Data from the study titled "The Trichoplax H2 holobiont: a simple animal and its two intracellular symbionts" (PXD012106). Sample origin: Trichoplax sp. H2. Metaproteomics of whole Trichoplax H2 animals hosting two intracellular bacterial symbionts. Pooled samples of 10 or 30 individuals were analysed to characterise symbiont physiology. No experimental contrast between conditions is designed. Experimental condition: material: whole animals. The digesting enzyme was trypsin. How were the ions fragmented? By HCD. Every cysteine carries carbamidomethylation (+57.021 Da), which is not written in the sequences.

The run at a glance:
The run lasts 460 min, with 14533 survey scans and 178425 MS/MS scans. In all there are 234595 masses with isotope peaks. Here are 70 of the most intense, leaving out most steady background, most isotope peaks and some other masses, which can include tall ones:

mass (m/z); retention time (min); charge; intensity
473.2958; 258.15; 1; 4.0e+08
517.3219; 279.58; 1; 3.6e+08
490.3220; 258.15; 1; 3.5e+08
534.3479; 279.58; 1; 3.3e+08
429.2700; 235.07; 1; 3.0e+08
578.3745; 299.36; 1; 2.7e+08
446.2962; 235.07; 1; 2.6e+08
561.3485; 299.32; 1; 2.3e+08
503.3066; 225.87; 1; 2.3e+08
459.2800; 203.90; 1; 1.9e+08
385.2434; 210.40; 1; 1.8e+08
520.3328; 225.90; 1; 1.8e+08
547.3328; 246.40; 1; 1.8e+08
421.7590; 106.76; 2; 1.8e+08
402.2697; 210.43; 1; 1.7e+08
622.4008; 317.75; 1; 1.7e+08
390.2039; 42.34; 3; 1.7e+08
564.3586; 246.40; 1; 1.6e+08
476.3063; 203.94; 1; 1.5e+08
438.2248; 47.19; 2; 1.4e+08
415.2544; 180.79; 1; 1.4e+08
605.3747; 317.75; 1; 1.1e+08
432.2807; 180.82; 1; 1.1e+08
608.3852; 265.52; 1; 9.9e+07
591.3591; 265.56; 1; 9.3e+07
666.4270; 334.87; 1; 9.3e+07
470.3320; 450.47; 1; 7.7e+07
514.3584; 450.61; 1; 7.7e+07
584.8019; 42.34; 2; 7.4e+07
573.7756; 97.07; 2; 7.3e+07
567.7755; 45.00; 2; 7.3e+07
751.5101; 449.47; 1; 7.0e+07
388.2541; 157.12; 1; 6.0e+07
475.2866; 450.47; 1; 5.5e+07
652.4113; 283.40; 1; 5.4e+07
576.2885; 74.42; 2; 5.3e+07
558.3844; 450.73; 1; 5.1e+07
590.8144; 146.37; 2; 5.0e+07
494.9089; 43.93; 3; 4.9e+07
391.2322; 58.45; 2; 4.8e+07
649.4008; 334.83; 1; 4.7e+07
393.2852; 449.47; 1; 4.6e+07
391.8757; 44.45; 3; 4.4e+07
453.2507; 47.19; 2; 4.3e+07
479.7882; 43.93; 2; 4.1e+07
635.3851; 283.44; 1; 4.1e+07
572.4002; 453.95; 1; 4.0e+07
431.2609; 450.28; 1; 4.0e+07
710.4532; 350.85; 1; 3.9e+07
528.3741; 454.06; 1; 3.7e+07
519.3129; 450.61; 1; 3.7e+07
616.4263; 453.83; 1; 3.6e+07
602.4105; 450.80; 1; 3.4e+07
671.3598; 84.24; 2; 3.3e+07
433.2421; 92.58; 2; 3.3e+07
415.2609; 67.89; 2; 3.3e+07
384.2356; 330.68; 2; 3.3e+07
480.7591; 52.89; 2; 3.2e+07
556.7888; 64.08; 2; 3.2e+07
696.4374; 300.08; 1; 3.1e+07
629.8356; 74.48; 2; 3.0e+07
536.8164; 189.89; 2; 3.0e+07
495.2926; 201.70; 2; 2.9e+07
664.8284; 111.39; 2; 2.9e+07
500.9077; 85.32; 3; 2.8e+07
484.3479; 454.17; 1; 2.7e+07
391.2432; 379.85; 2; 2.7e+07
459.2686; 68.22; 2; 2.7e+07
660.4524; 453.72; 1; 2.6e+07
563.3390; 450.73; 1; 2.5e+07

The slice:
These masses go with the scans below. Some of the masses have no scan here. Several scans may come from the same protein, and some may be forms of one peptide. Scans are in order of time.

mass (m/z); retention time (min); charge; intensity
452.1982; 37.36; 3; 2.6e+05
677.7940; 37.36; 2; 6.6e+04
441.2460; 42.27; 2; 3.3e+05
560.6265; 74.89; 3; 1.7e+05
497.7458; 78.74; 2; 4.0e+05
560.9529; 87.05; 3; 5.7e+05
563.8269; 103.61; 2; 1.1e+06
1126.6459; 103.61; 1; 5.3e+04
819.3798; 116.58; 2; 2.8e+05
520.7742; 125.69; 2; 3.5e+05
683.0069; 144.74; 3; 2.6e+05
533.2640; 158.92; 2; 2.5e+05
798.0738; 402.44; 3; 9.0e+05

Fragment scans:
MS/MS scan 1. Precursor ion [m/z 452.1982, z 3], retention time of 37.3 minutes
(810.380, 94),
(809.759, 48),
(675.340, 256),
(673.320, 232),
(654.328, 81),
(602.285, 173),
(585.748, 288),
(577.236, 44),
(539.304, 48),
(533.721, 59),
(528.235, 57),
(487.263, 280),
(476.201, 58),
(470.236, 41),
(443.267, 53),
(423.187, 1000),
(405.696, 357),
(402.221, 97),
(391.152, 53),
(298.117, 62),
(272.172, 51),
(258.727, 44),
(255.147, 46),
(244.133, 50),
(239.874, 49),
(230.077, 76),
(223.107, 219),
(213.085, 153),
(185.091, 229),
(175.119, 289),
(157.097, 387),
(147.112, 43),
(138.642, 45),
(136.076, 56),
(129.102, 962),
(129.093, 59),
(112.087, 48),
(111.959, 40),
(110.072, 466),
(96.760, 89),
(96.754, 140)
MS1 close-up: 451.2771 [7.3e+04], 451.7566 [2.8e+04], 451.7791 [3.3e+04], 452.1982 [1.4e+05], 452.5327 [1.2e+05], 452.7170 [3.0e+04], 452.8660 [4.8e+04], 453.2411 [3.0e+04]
Marked peaks:
y(1)	175.119
y(2)	272.172
y(4)	487.263
y(4)++	244.133
y(5)	602.285
y(6)	673.320
y(7)	810.380
y(7)++	405.696
y(9)++	528.235
y(10)++	585.748
y(11)+++	423.187
b(2)	185.091
y(2)-NH3	255.147
y(4)-NH3	470.236
y(10)-NH3++	577.236
a(2)	157.097
int(PD)	213.085
int(DN)	230.077
immonium H	110.072
immonium R-NH3	112.087
Sequence: SPDNMHADQSPR
Assignment confidence: secure
Lower-ranked matches: none
Source protein: Methyltransferase domain-containing protein (TRIADDRAFT_61334, B3SAP7, Trichoplax adhaerens)

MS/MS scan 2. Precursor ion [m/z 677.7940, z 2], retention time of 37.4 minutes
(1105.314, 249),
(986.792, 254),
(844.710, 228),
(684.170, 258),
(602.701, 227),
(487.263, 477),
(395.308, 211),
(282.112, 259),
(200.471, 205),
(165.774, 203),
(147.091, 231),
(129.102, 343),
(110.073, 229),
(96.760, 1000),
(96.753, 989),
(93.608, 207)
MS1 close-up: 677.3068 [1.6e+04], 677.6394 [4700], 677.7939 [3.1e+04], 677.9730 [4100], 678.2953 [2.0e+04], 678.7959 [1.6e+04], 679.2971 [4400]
Marked peaks:
y(4)	487.263
b(3)-H2O	282.112
immonium H	110.073
Sequence: SPDNMHADQSPR
Assignment confidence: uncertain
Lower-ranked matches: none
Source protein: Methyltransferase domain-containing protein (TRIADDRAFT_61334, B3SAP7, Trichoplax adhaerens), if the peptide is right

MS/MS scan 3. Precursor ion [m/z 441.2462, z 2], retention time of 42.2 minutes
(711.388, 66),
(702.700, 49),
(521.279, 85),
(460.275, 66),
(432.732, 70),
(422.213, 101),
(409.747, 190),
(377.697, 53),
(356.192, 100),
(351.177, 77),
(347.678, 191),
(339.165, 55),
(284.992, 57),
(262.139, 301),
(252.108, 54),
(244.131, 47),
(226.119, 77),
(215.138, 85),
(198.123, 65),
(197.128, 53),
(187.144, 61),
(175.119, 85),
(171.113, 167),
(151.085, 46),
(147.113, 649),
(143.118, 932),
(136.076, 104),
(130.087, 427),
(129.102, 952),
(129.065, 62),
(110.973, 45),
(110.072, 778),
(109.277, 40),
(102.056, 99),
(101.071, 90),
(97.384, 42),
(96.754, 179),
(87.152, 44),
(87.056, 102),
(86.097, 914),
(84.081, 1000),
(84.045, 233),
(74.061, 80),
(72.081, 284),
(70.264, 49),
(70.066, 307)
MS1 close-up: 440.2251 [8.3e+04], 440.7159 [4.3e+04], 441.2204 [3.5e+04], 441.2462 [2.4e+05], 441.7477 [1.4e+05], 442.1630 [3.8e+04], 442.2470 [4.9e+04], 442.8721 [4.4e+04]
Marked peaks:
y(1)	147.113
y(2)	262.139
y(4)	460.275
y(6)	711.388
y(6)++	356.192
b(2)	171.113
b(4)	422.213
b(5)	521.279
y(1)-H2O	129.102
y(1)-NH3	130.087
y(2)-H2O	244.131
y(6)-NH3++	347.678
a(2)	143.118
precursor-NH3++	432.732
int(NH)	252.108
int(NHV)	351.177
immonium V	72.081
immonium K-NH3	84.081
immonium L/I	86.097
immonium N	87.056
immonium H	110.072
Sequence: GLNHVVDK
Assignment confidence: secure
Lower-ranked matches: none
Source protein: Methyltransferase domain-containing protein (TRIADDRAFT_61334, B3SAP7, Trichoplax adhaerens)

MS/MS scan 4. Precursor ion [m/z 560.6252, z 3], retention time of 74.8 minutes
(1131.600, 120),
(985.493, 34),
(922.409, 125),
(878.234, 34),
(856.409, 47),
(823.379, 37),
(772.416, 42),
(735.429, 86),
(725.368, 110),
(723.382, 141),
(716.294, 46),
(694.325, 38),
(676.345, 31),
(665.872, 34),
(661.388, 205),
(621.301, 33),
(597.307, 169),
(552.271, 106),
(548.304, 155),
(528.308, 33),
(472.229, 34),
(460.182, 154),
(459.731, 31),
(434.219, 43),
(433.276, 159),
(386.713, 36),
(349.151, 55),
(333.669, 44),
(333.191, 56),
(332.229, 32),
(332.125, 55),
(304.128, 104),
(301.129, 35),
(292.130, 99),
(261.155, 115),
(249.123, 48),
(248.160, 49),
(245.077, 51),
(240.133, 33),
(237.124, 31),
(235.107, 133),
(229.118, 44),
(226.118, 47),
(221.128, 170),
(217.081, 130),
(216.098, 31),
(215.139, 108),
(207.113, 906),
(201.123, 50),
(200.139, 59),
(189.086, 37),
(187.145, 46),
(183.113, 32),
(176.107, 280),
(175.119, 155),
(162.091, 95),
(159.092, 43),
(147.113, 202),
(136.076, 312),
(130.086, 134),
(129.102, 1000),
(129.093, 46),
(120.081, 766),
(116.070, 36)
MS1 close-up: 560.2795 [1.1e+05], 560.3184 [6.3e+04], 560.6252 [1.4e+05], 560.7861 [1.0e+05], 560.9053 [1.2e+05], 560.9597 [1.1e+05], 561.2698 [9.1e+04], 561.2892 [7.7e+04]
Marked peaks:
y(1)	147.113
y(2)	248.160
y(7)	735.429
y(11)	1131.600
y(13)++	665.872
y(14)++	723.382
b(2)	235.107
y(1)-H2O	129.102
y(1)-NH3	130.086
y(2)-NH3++	116.070
y(4)-NH3++	215.139
b(3)-H2O	332.125
a(2)	207.113
immonium F	120.081
Sequence: SFDAKPNGQSTTVVTK
Assignment confidence: probable
Lower-ranked matches: none
Source protein: Myeloid-derived growth factor (TRIADDRAFT_52632, B3RJH9, Trichoplax adhaerens)

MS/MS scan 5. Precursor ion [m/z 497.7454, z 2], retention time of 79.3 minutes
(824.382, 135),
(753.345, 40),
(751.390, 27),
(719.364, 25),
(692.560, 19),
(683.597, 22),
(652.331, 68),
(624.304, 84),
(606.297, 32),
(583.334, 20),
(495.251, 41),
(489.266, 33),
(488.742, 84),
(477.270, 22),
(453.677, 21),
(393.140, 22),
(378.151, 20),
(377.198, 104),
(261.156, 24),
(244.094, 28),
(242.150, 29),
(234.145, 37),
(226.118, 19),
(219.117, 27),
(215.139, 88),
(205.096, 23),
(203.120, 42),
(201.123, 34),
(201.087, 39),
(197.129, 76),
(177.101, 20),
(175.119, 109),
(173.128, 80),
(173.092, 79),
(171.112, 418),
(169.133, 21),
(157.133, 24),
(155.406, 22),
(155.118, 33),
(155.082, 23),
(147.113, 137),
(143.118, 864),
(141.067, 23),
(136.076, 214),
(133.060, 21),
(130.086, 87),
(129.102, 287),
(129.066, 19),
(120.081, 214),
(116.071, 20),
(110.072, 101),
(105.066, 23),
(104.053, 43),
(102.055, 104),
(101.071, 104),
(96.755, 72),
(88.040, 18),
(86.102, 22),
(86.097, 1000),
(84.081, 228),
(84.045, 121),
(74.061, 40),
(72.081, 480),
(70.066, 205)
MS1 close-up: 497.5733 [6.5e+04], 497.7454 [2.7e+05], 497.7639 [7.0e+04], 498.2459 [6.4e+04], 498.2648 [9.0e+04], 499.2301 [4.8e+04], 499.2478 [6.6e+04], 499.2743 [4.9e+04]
Marked peaks:
y(1)	147.113
y(2)	234.145
y(4)	495.251
y(5)	624.304
y(6)	753.345
y(7)	824.382
b(2)	171.112
b(3)	242.150
y(1)-H2O	129.102
y(1)-NH3	130.086
y(5)-H2O	606.297
a(2)	143.118
precursor-H2O++	488.742
int(AE-CO)	173.092
int(AE)	201.087
int(EN)	244.094
immonium E-H2O	84.045
immonium K-NH3	84.081
immonium L/I	86.097
immonium E	102.055
immonium F	120.081
Sequence: GLAEENFSK
Assignment confidence: secure
Lower-ranked matches: none
Source protein: Methyltransferase domain-containing protein (TRIADDRAFT_61334, B3SAP7, Trichoplax adhaerens)

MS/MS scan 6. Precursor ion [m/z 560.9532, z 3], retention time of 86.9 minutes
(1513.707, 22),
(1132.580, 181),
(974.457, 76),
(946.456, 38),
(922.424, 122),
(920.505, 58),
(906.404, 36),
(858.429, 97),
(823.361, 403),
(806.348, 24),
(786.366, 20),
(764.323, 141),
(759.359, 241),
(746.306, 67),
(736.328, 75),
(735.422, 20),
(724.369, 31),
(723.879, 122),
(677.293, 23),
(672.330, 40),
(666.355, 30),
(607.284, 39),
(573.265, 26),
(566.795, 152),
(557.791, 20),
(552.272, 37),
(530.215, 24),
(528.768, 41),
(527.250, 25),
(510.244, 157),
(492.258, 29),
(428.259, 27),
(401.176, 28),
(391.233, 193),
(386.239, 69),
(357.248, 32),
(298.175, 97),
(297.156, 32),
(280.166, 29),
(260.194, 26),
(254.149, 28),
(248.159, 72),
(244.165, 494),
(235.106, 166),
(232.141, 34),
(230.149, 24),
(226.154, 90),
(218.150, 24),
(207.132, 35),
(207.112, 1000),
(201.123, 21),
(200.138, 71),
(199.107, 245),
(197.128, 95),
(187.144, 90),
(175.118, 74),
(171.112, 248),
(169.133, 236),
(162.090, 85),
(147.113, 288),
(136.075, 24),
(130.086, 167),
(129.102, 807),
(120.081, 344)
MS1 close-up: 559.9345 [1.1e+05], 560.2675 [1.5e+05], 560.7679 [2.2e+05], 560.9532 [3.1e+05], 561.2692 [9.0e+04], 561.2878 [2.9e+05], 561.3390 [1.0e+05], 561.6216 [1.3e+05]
Relative to scan 4, this peptide measures about 0.98 Da heavier. Shared peaks include scan 4's b(2), y(1), y(2) and y(7). Moved by the same mass, divided by the ion's charge: scan 4's y(11) to 1132.580, y(13)++ to 666.355, y(14)++ to 723.879.
Marked peaks:
y(1)	147.113
y(2)	248.159
y(7)	735.422
y(9)	920.505
y(11)	1132.580
y(11)++	566.795
y(13)++	666.355
y(14)++	723.879
b(2)	235.106
y(1)-H2O	129.102
y(1)-NH3	130.086
y(2)-H2O	230.149
y(11)-H2O++	557.791
b(8)-NH3++	401.176
b(15)-NH3++	759.359
a(2)	207.112
immonium F	120.081
Sequence: SFDAKPN[Deamidated]GQSTTVVTK
Assignment confidence: probable
Lower-ranked matches: none
Source protein: Myeloid-derived growth factor (TRIADDRAFT_52632, B3RJH9, Trichoplax adhaerens)

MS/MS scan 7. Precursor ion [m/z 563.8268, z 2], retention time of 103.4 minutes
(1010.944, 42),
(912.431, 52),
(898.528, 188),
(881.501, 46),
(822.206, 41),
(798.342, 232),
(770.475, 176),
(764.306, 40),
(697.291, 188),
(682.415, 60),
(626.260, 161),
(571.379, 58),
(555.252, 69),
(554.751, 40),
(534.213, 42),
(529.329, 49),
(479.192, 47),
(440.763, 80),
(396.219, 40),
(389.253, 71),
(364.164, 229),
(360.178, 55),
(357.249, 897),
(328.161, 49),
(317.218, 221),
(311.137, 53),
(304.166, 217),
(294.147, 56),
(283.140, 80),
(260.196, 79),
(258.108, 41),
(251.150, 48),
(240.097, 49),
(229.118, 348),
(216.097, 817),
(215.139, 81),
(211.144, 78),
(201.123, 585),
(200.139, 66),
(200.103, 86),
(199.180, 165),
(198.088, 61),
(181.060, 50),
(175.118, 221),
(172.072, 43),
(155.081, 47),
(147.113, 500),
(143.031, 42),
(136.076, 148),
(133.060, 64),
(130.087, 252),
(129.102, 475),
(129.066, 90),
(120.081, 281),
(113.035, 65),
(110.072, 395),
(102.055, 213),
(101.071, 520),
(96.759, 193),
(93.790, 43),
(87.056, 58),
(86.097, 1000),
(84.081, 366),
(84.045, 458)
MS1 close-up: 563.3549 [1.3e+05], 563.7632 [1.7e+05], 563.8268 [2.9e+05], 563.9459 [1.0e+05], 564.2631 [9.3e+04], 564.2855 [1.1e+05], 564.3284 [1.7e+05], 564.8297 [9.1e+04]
Marked peaks:
y(1)	147.113
y(2)	260.196
y(3)	357.249
y(5)	571.379
y(7)	770.475
y(8)	898.528
b(2)	229.118
y(1)-H2O	129.102
y(1)-NH3	130.087
y(6)-NH3	682.415
y(8)-NH3	881.501
y(8)-H2O++	440.763
a(2)	201.123
int(QAQ)	328.161
immonium E-H2O	84.045
immonium K-NH3	84.081
immonium L/I	86.097
immonium Q	101.071
immonium E	102.055
Sequence: VEQAQTIPLK
Assignment confidence: secure
Lower-ranked matches: none
Source protein: Methyltransferase domain-containing protein (TRIADDRAFT_61334, B3SAP7, Trichoplax adhaerens)
Likely also present: TNITAFDCGK, 2+, precursor 563.76. Ions: b(2) 216.097, y(3) 364.164, y(4) 479.192, y(5) 626.260, y(6) 697.291, y(7) 798.342

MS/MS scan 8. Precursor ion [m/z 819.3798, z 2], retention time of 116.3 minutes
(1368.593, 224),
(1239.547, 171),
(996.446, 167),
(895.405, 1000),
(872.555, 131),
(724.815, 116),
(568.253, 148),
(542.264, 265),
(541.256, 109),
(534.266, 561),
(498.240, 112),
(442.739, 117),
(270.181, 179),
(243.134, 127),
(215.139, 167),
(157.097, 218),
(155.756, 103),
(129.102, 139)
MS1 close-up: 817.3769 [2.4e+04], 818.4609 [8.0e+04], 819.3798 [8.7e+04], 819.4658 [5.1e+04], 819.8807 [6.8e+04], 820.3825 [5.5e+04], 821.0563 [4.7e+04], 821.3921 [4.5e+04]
Marked peaks:
y(4)	568.253
y(7)	895.405
y(8)	996.446
y(10)	1239.547
y(11)	1368.593
b(2)	157.097
b(3)	270.181
a(2)	129.102
int(IE-CO)	215.139
int(IE)	243.134
Sequence: GVIENETPTEEEYK
Assignment confidence: probable
Lower-ranked matches: none
Source protein: Methyltransferase domain-containing protein (TRIADDRAFT_61334, B3SAP7, Trichoplax adhaerens)

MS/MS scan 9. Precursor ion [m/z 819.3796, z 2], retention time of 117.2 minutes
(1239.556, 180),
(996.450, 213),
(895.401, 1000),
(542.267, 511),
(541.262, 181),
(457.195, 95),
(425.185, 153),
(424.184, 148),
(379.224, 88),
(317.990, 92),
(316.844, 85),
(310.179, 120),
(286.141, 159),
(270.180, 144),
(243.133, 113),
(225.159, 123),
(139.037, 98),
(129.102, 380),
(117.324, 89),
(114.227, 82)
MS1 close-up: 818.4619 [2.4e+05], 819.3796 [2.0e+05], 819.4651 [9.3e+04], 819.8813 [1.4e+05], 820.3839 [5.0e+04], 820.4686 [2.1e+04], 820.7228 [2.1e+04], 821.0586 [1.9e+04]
Same precursor as scan 8. Recurring here: scan 8's b(3), y(7) and y(8).
Marked peaks:
y(2)	310.179
y(7)	895.401
y(8)	996.450
b(3)	270.180
a(2)	129.102
int(IE)	243.133
int(PTEE)	457.195
Sequence: GVIENETPTEEEYK
Assignment confidence: probable
Lower-ranked matches: none
Source protein: Methyltransferase domain-containing protein (TRIADDRAFT_61334, B3SAP7, Trichoplax adhaerens)

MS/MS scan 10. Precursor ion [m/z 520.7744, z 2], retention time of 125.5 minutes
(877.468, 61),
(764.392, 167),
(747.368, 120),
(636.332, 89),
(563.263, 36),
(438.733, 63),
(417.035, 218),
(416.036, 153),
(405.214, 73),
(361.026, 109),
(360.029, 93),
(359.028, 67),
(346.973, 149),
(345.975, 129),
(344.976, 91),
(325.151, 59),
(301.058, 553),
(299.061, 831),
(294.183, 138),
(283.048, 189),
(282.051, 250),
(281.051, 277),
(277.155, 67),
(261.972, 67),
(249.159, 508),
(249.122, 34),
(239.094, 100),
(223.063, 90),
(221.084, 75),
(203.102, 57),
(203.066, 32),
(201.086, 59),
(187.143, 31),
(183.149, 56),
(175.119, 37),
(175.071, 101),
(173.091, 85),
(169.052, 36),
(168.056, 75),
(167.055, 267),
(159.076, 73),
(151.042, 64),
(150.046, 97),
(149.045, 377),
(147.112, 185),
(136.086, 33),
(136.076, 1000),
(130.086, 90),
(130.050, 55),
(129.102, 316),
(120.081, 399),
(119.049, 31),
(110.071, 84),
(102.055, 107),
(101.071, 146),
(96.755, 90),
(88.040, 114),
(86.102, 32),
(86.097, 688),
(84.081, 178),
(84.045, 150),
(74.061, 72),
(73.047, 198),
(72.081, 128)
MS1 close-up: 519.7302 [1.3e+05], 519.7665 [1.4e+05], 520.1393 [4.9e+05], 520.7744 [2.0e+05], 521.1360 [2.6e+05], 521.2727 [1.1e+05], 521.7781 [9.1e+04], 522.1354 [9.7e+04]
Marked peaks:
y(1)	147.112
y(2)	294.183
y(5)	636.332
y(6)	764.392
y(7)	877.468
b(2)	277.155
b(3)	405.214
b(6)	747.368
y(1)-H2O	129.102
y(1)-NH3	130.086
a(2)	249.159
immonium V	72.081
immonium E-H2O	84.045
immonium K-NH3	84.081
immonium L/I	86.097
immonium Q	101.071
immonium E	102.055
immonium F	120.081
immonium Y	136.076
Sequence: YLQNVEFK
Assignment confidence: secure
Lower-ranked matches: none
Source protein: Methyltransferase domain-containing protein (TRIADDRAFT_61334, B3SAP7, Trichoplax adhaerens)

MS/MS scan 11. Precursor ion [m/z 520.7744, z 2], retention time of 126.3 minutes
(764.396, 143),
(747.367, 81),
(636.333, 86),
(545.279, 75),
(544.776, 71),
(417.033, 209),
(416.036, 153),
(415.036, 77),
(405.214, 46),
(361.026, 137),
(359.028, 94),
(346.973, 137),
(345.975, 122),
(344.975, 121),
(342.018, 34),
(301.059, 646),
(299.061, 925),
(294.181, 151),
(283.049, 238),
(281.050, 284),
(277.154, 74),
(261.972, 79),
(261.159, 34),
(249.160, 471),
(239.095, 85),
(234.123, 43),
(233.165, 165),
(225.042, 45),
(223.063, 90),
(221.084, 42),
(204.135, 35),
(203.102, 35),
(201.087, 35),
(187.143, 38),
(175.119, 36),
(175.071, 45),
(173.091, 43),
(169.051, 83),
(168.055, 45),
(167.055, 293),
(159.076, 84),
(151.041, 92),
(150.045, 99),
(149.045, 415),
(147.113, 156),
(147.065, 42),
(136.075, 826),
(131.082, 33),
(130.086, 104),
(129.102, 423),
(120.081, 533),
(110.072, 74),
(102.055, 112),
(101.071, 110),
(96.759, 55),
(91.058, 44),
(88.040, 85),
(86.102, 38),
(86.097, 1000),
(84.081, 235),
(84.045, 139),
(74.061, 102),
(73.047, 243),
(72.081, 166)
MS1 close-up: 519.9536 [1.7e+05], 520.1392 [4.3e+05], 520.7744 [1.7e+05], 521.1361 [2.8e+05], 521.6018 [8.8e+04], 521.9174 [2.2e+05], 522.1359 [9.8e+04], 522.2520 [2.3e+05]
The same precursor as scan 10. The peaks in common include scan 10's b(2), b(3), b(6), y(1), y(2), y(5) and y(6).
Marked peaks:
y(1)	147.113
y(2)	294.181
y(5)	636.333
y(6)	764.396
b(2)	277.154
b(3)	405.214
b(6)	747.367
y(1)-H2O	129.102
y(1)-NH3	130.086
a(2)	249.160
immonium V	72.081
immonium E-H2O	84.045
immonium K-NH3	84.081
immonium L/I	86.097
immonium Q	101.071
immonium E	102.055
immonium F	120.081
immonium Y	136.075
Sequence: YLQNVEFK
Assignment confidence: probable
Lower-ranked matches: none
Source protein: Methyltransferase domain-containing protein (TRIADDRAFT_61334, B3SAP7, Trichoplax adhaerens)

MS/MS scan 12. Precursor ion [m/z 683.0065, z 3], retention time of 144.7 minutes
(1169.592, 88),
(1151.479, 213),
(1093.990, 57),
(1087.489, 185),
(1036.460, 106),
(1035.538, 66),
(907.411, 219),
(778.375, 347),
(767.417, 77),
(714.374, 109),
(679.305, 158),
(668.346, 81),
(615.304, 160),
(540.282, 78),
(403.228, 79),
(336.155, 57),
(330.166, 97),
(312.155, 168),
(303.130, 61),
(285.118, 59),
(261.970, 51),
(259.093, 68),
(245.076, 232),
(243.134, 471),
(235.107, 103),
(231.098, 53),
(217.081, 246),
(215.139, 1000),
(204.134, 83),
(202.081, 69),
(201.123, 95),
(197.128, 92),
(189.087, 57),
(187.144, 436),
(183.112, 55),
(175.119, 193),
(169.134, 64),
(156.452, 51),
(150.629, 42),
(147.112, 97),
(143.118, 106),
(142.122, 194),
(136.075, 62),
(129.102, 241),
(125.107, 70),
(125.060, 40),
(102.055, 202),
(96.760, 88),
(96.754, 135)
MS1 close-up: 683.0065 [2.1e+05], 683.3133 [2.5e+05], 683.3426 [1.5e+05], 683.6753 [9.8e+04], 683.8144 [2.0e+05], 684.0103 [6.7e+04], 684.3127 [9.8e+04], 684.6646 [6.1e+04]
Marked peaks:
y(1)	147.112
y(2)	204.134
y(4)	403.228
y(5)	540.282
y(6)	668.346
y(7)	767.417
y(11)	1169.592
b(2)	243.134
b(3)	330.166
y(1)-H2O	129.102
b(3)-H2O	312.155
a(2)	215.139
int(SNT-H2O)	285.118
int(SNT)	303.130
int(TYA)	336.155
immonium E	102.055
immonium Y	136.075
Sequence: LESNTYAVTDSVVQHAQGK
Assignment confidence: secure
Lower-ranked matches: none
Source protein: Myeloid-derived growth factor (TRIADDRAFT_52632, B3RJH9, Trichoplax adhaerens)

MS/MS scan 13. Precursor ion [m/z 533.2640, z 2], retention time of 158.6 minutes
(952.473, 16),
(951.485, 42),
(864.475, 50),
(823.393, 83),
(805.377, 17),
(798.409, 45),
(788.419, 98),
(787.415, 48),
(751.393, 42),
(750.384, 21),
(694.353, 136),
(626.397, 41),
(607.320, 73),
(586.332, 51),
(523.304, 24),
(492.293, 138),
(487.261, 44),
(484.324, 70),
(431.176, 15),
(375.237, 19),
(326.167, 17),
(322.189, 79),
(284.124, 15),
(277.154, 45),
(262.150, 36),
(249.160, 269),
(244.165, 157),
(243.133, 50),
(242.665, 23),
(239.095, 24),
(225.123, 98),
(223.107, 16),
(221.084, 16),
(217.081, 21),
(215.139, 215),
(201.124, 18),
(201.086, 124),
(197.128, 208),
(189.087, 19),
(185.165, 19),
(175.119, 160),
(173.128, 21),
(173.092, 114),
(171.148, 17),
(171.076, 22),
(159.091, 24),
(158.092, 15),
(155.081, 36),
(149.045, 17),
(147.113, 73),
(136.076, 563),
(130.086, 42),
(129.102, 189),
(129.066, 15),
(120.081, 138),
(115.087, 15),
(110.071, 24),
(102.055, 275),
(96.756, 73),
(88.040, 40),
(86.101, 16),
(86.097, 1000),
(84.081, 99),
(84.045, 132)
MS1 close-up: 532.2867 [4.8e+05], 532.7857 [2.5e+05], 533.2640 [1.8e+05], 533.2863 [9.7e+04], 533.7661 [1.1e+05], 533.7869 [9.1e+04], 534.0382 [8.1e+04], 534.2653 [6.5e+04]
Marked peaks:
y(1)	175.119
y(2)	322.189
y(4)	492.293
y(5)	607.320
y(6)	694.353
y(7)	823.393
b(2)	243.133
y(1)-NH3	158.092
y(7)-H2O	805.377
b(2)-H2O	225.123
a(1)	102.055
a(2)	215.139
int(ES-CO)	189.087
int(ES)	217.081
immonium E-H2O	84.045
immonium L/I	86.097
immonium D	88.040
immonium F	120.081
Sequence: ELESDGLFR
Assignment confidence: secure
Lower-ranked matches: none
Source protein: Methyltransferase domain-containing protein (TRIADDRAFT_61334, B3SAP7, Trichoplax adhaerens)

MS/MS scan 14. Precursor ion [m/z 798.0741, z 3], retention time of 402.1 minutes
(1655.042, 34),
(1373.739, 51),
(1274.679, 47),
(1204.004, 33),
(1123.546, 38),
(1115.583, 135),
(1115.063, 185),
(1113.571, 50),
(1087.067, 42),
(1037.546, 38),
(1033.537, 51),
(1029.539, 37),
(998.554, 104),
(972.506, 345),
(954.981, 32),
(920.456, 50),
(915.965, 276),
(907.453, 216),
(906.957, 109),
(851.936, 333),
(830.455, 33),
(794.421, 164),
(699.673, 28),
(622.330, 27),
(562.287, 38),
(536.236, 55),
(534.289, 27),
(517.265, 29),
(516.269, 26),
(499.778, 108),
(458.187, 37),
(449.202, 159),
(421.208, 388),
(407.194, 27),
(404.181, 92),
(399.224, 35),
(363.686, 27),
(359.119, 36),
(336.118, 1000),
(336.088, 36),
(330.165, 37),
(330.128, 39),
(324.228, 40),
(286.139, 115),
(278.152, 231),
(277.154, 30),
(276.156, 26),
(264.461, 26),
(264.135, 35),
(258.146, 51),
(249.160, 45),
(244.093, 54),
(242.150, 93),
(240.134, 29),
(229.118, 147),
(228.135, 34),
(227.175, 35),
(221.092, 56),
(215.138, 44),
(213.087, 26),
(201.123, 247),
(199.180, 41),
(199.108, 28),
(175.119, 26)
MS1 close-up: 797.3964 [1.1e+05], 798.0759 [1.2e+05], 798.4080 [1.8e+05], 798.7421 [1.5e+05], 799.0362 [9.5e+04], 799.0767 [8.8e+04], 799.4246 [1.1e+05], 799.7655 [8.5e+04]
Marked peaks:
y(2)	278.152
y(3)	407.194
y(4)	536.236
y(6)++	404.181
y(7)	920.456
y(8)	1033.537
y(8)++	517.265
y(10)	1274.679
y(11)	1373.739
y(13)++	794.421
y(14)++	851.936
y(15)++	915.965
y(16)++	972.506
y(19)++	1115.063
b(2)	221.092
b(3)	336.118
b(4)	449.202
b(5)	562.287
b(19)++	1123.546
y(15)-H2O++	906.957
y(15)-NH3++	907.453
a(4)	421.208
a(5)	534.289
int(IL-CO)	199.180
int(DI-CO)	201.123
int(IL)	227.175
int(VQ)	228.135
int(DI)	229.118
int(LQ)	242.150
int(QD)	244.093
int(GDI)	286.139
int(DDV)	330.128
int(QDD)	359.119
int(GDIL)	399.224
int(QDDV)	458.187
Sequence: YGDILQDDVVQLLLRDEEMK
Assignment confidence: secure
Lower-ranked matches: none
Source protein: Methyltransferase domain-containing protein (TRIADDRAFT_61334, B3SAP7, Trichoplax adhaerens)

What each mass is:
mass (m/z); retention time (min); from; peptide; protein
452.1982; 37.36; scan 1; SPDNMHADQSPR; Methyltransferase domain-containing protein (B3SAP7)
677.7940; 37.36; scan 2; SPDNMHADQSPR (uncertain); Methyltransferase domain-containing protein (B3SAP7), if the peptide is right
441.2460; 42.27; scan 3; GLNHVVDK; Methyltransferase domain-containing protein (B3SAP7)
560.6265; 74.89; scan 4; SFDAKPNGQSTTVVTK; Myeloid-derived growth factor (B3RJH9)
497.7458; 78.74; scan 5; GLAEENFSK; Methyltransferase domain-containing protein (B3SAP7)
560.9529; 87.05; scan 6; SFDAKPN[Deamidated]GQSTTVVTK; Myeloid-derived growth factor (B3RJH9)
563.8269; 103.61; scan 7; VEQAQTIPLK; Methyltransferase domain-containing protein (B3SAP7)
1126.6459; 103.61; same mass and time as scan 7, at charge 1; VEQAQTIPLK; Methyltransferase domain-containing protein (B3SAP7)
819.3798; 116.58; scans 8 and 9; GVIENETPTEEEYK; Methyltransferase domain-containing protein (B3SAP7)
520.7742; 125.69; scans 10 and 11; YLQNVEFK; Methyltransferase domain-containing protein (B3SAP7)
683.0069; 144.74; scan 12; LESNTYAVTDSVVQHAQGK; Myeloid-derived growth factor (B3RJH9)
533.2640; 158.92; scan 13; ELESDGLFR; Methyltransferase domain-containing protein (B3SAP7)
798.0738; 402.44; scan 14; YGDILQDDVVQLLLRDEEMK; Methyltransferase domain-containing protein (B3SAP7)

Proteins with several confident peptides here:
- Scans 1, 3, 5, 7, 8, 9, 10, 11, 13 and 14: 8 peptides of Methyltransferase domain-containing protein (TRIADDRAFT_61334, B3SAP7, Trichoplax adhaerens). These scans cover residues 40-48, 70-77, 109-127, 133-152, 222-235 and 305-324 of its 371 residues. Scan 2 may belong here too.
- Scans 4, 6 and 12: 2 peptides of Myeloid-derived growth factor (TRIADDRAFT_52632, B3RJH9, Trichoplax adhaerens). These scans cover residues 30-45 and 116-134 of its 152 residues.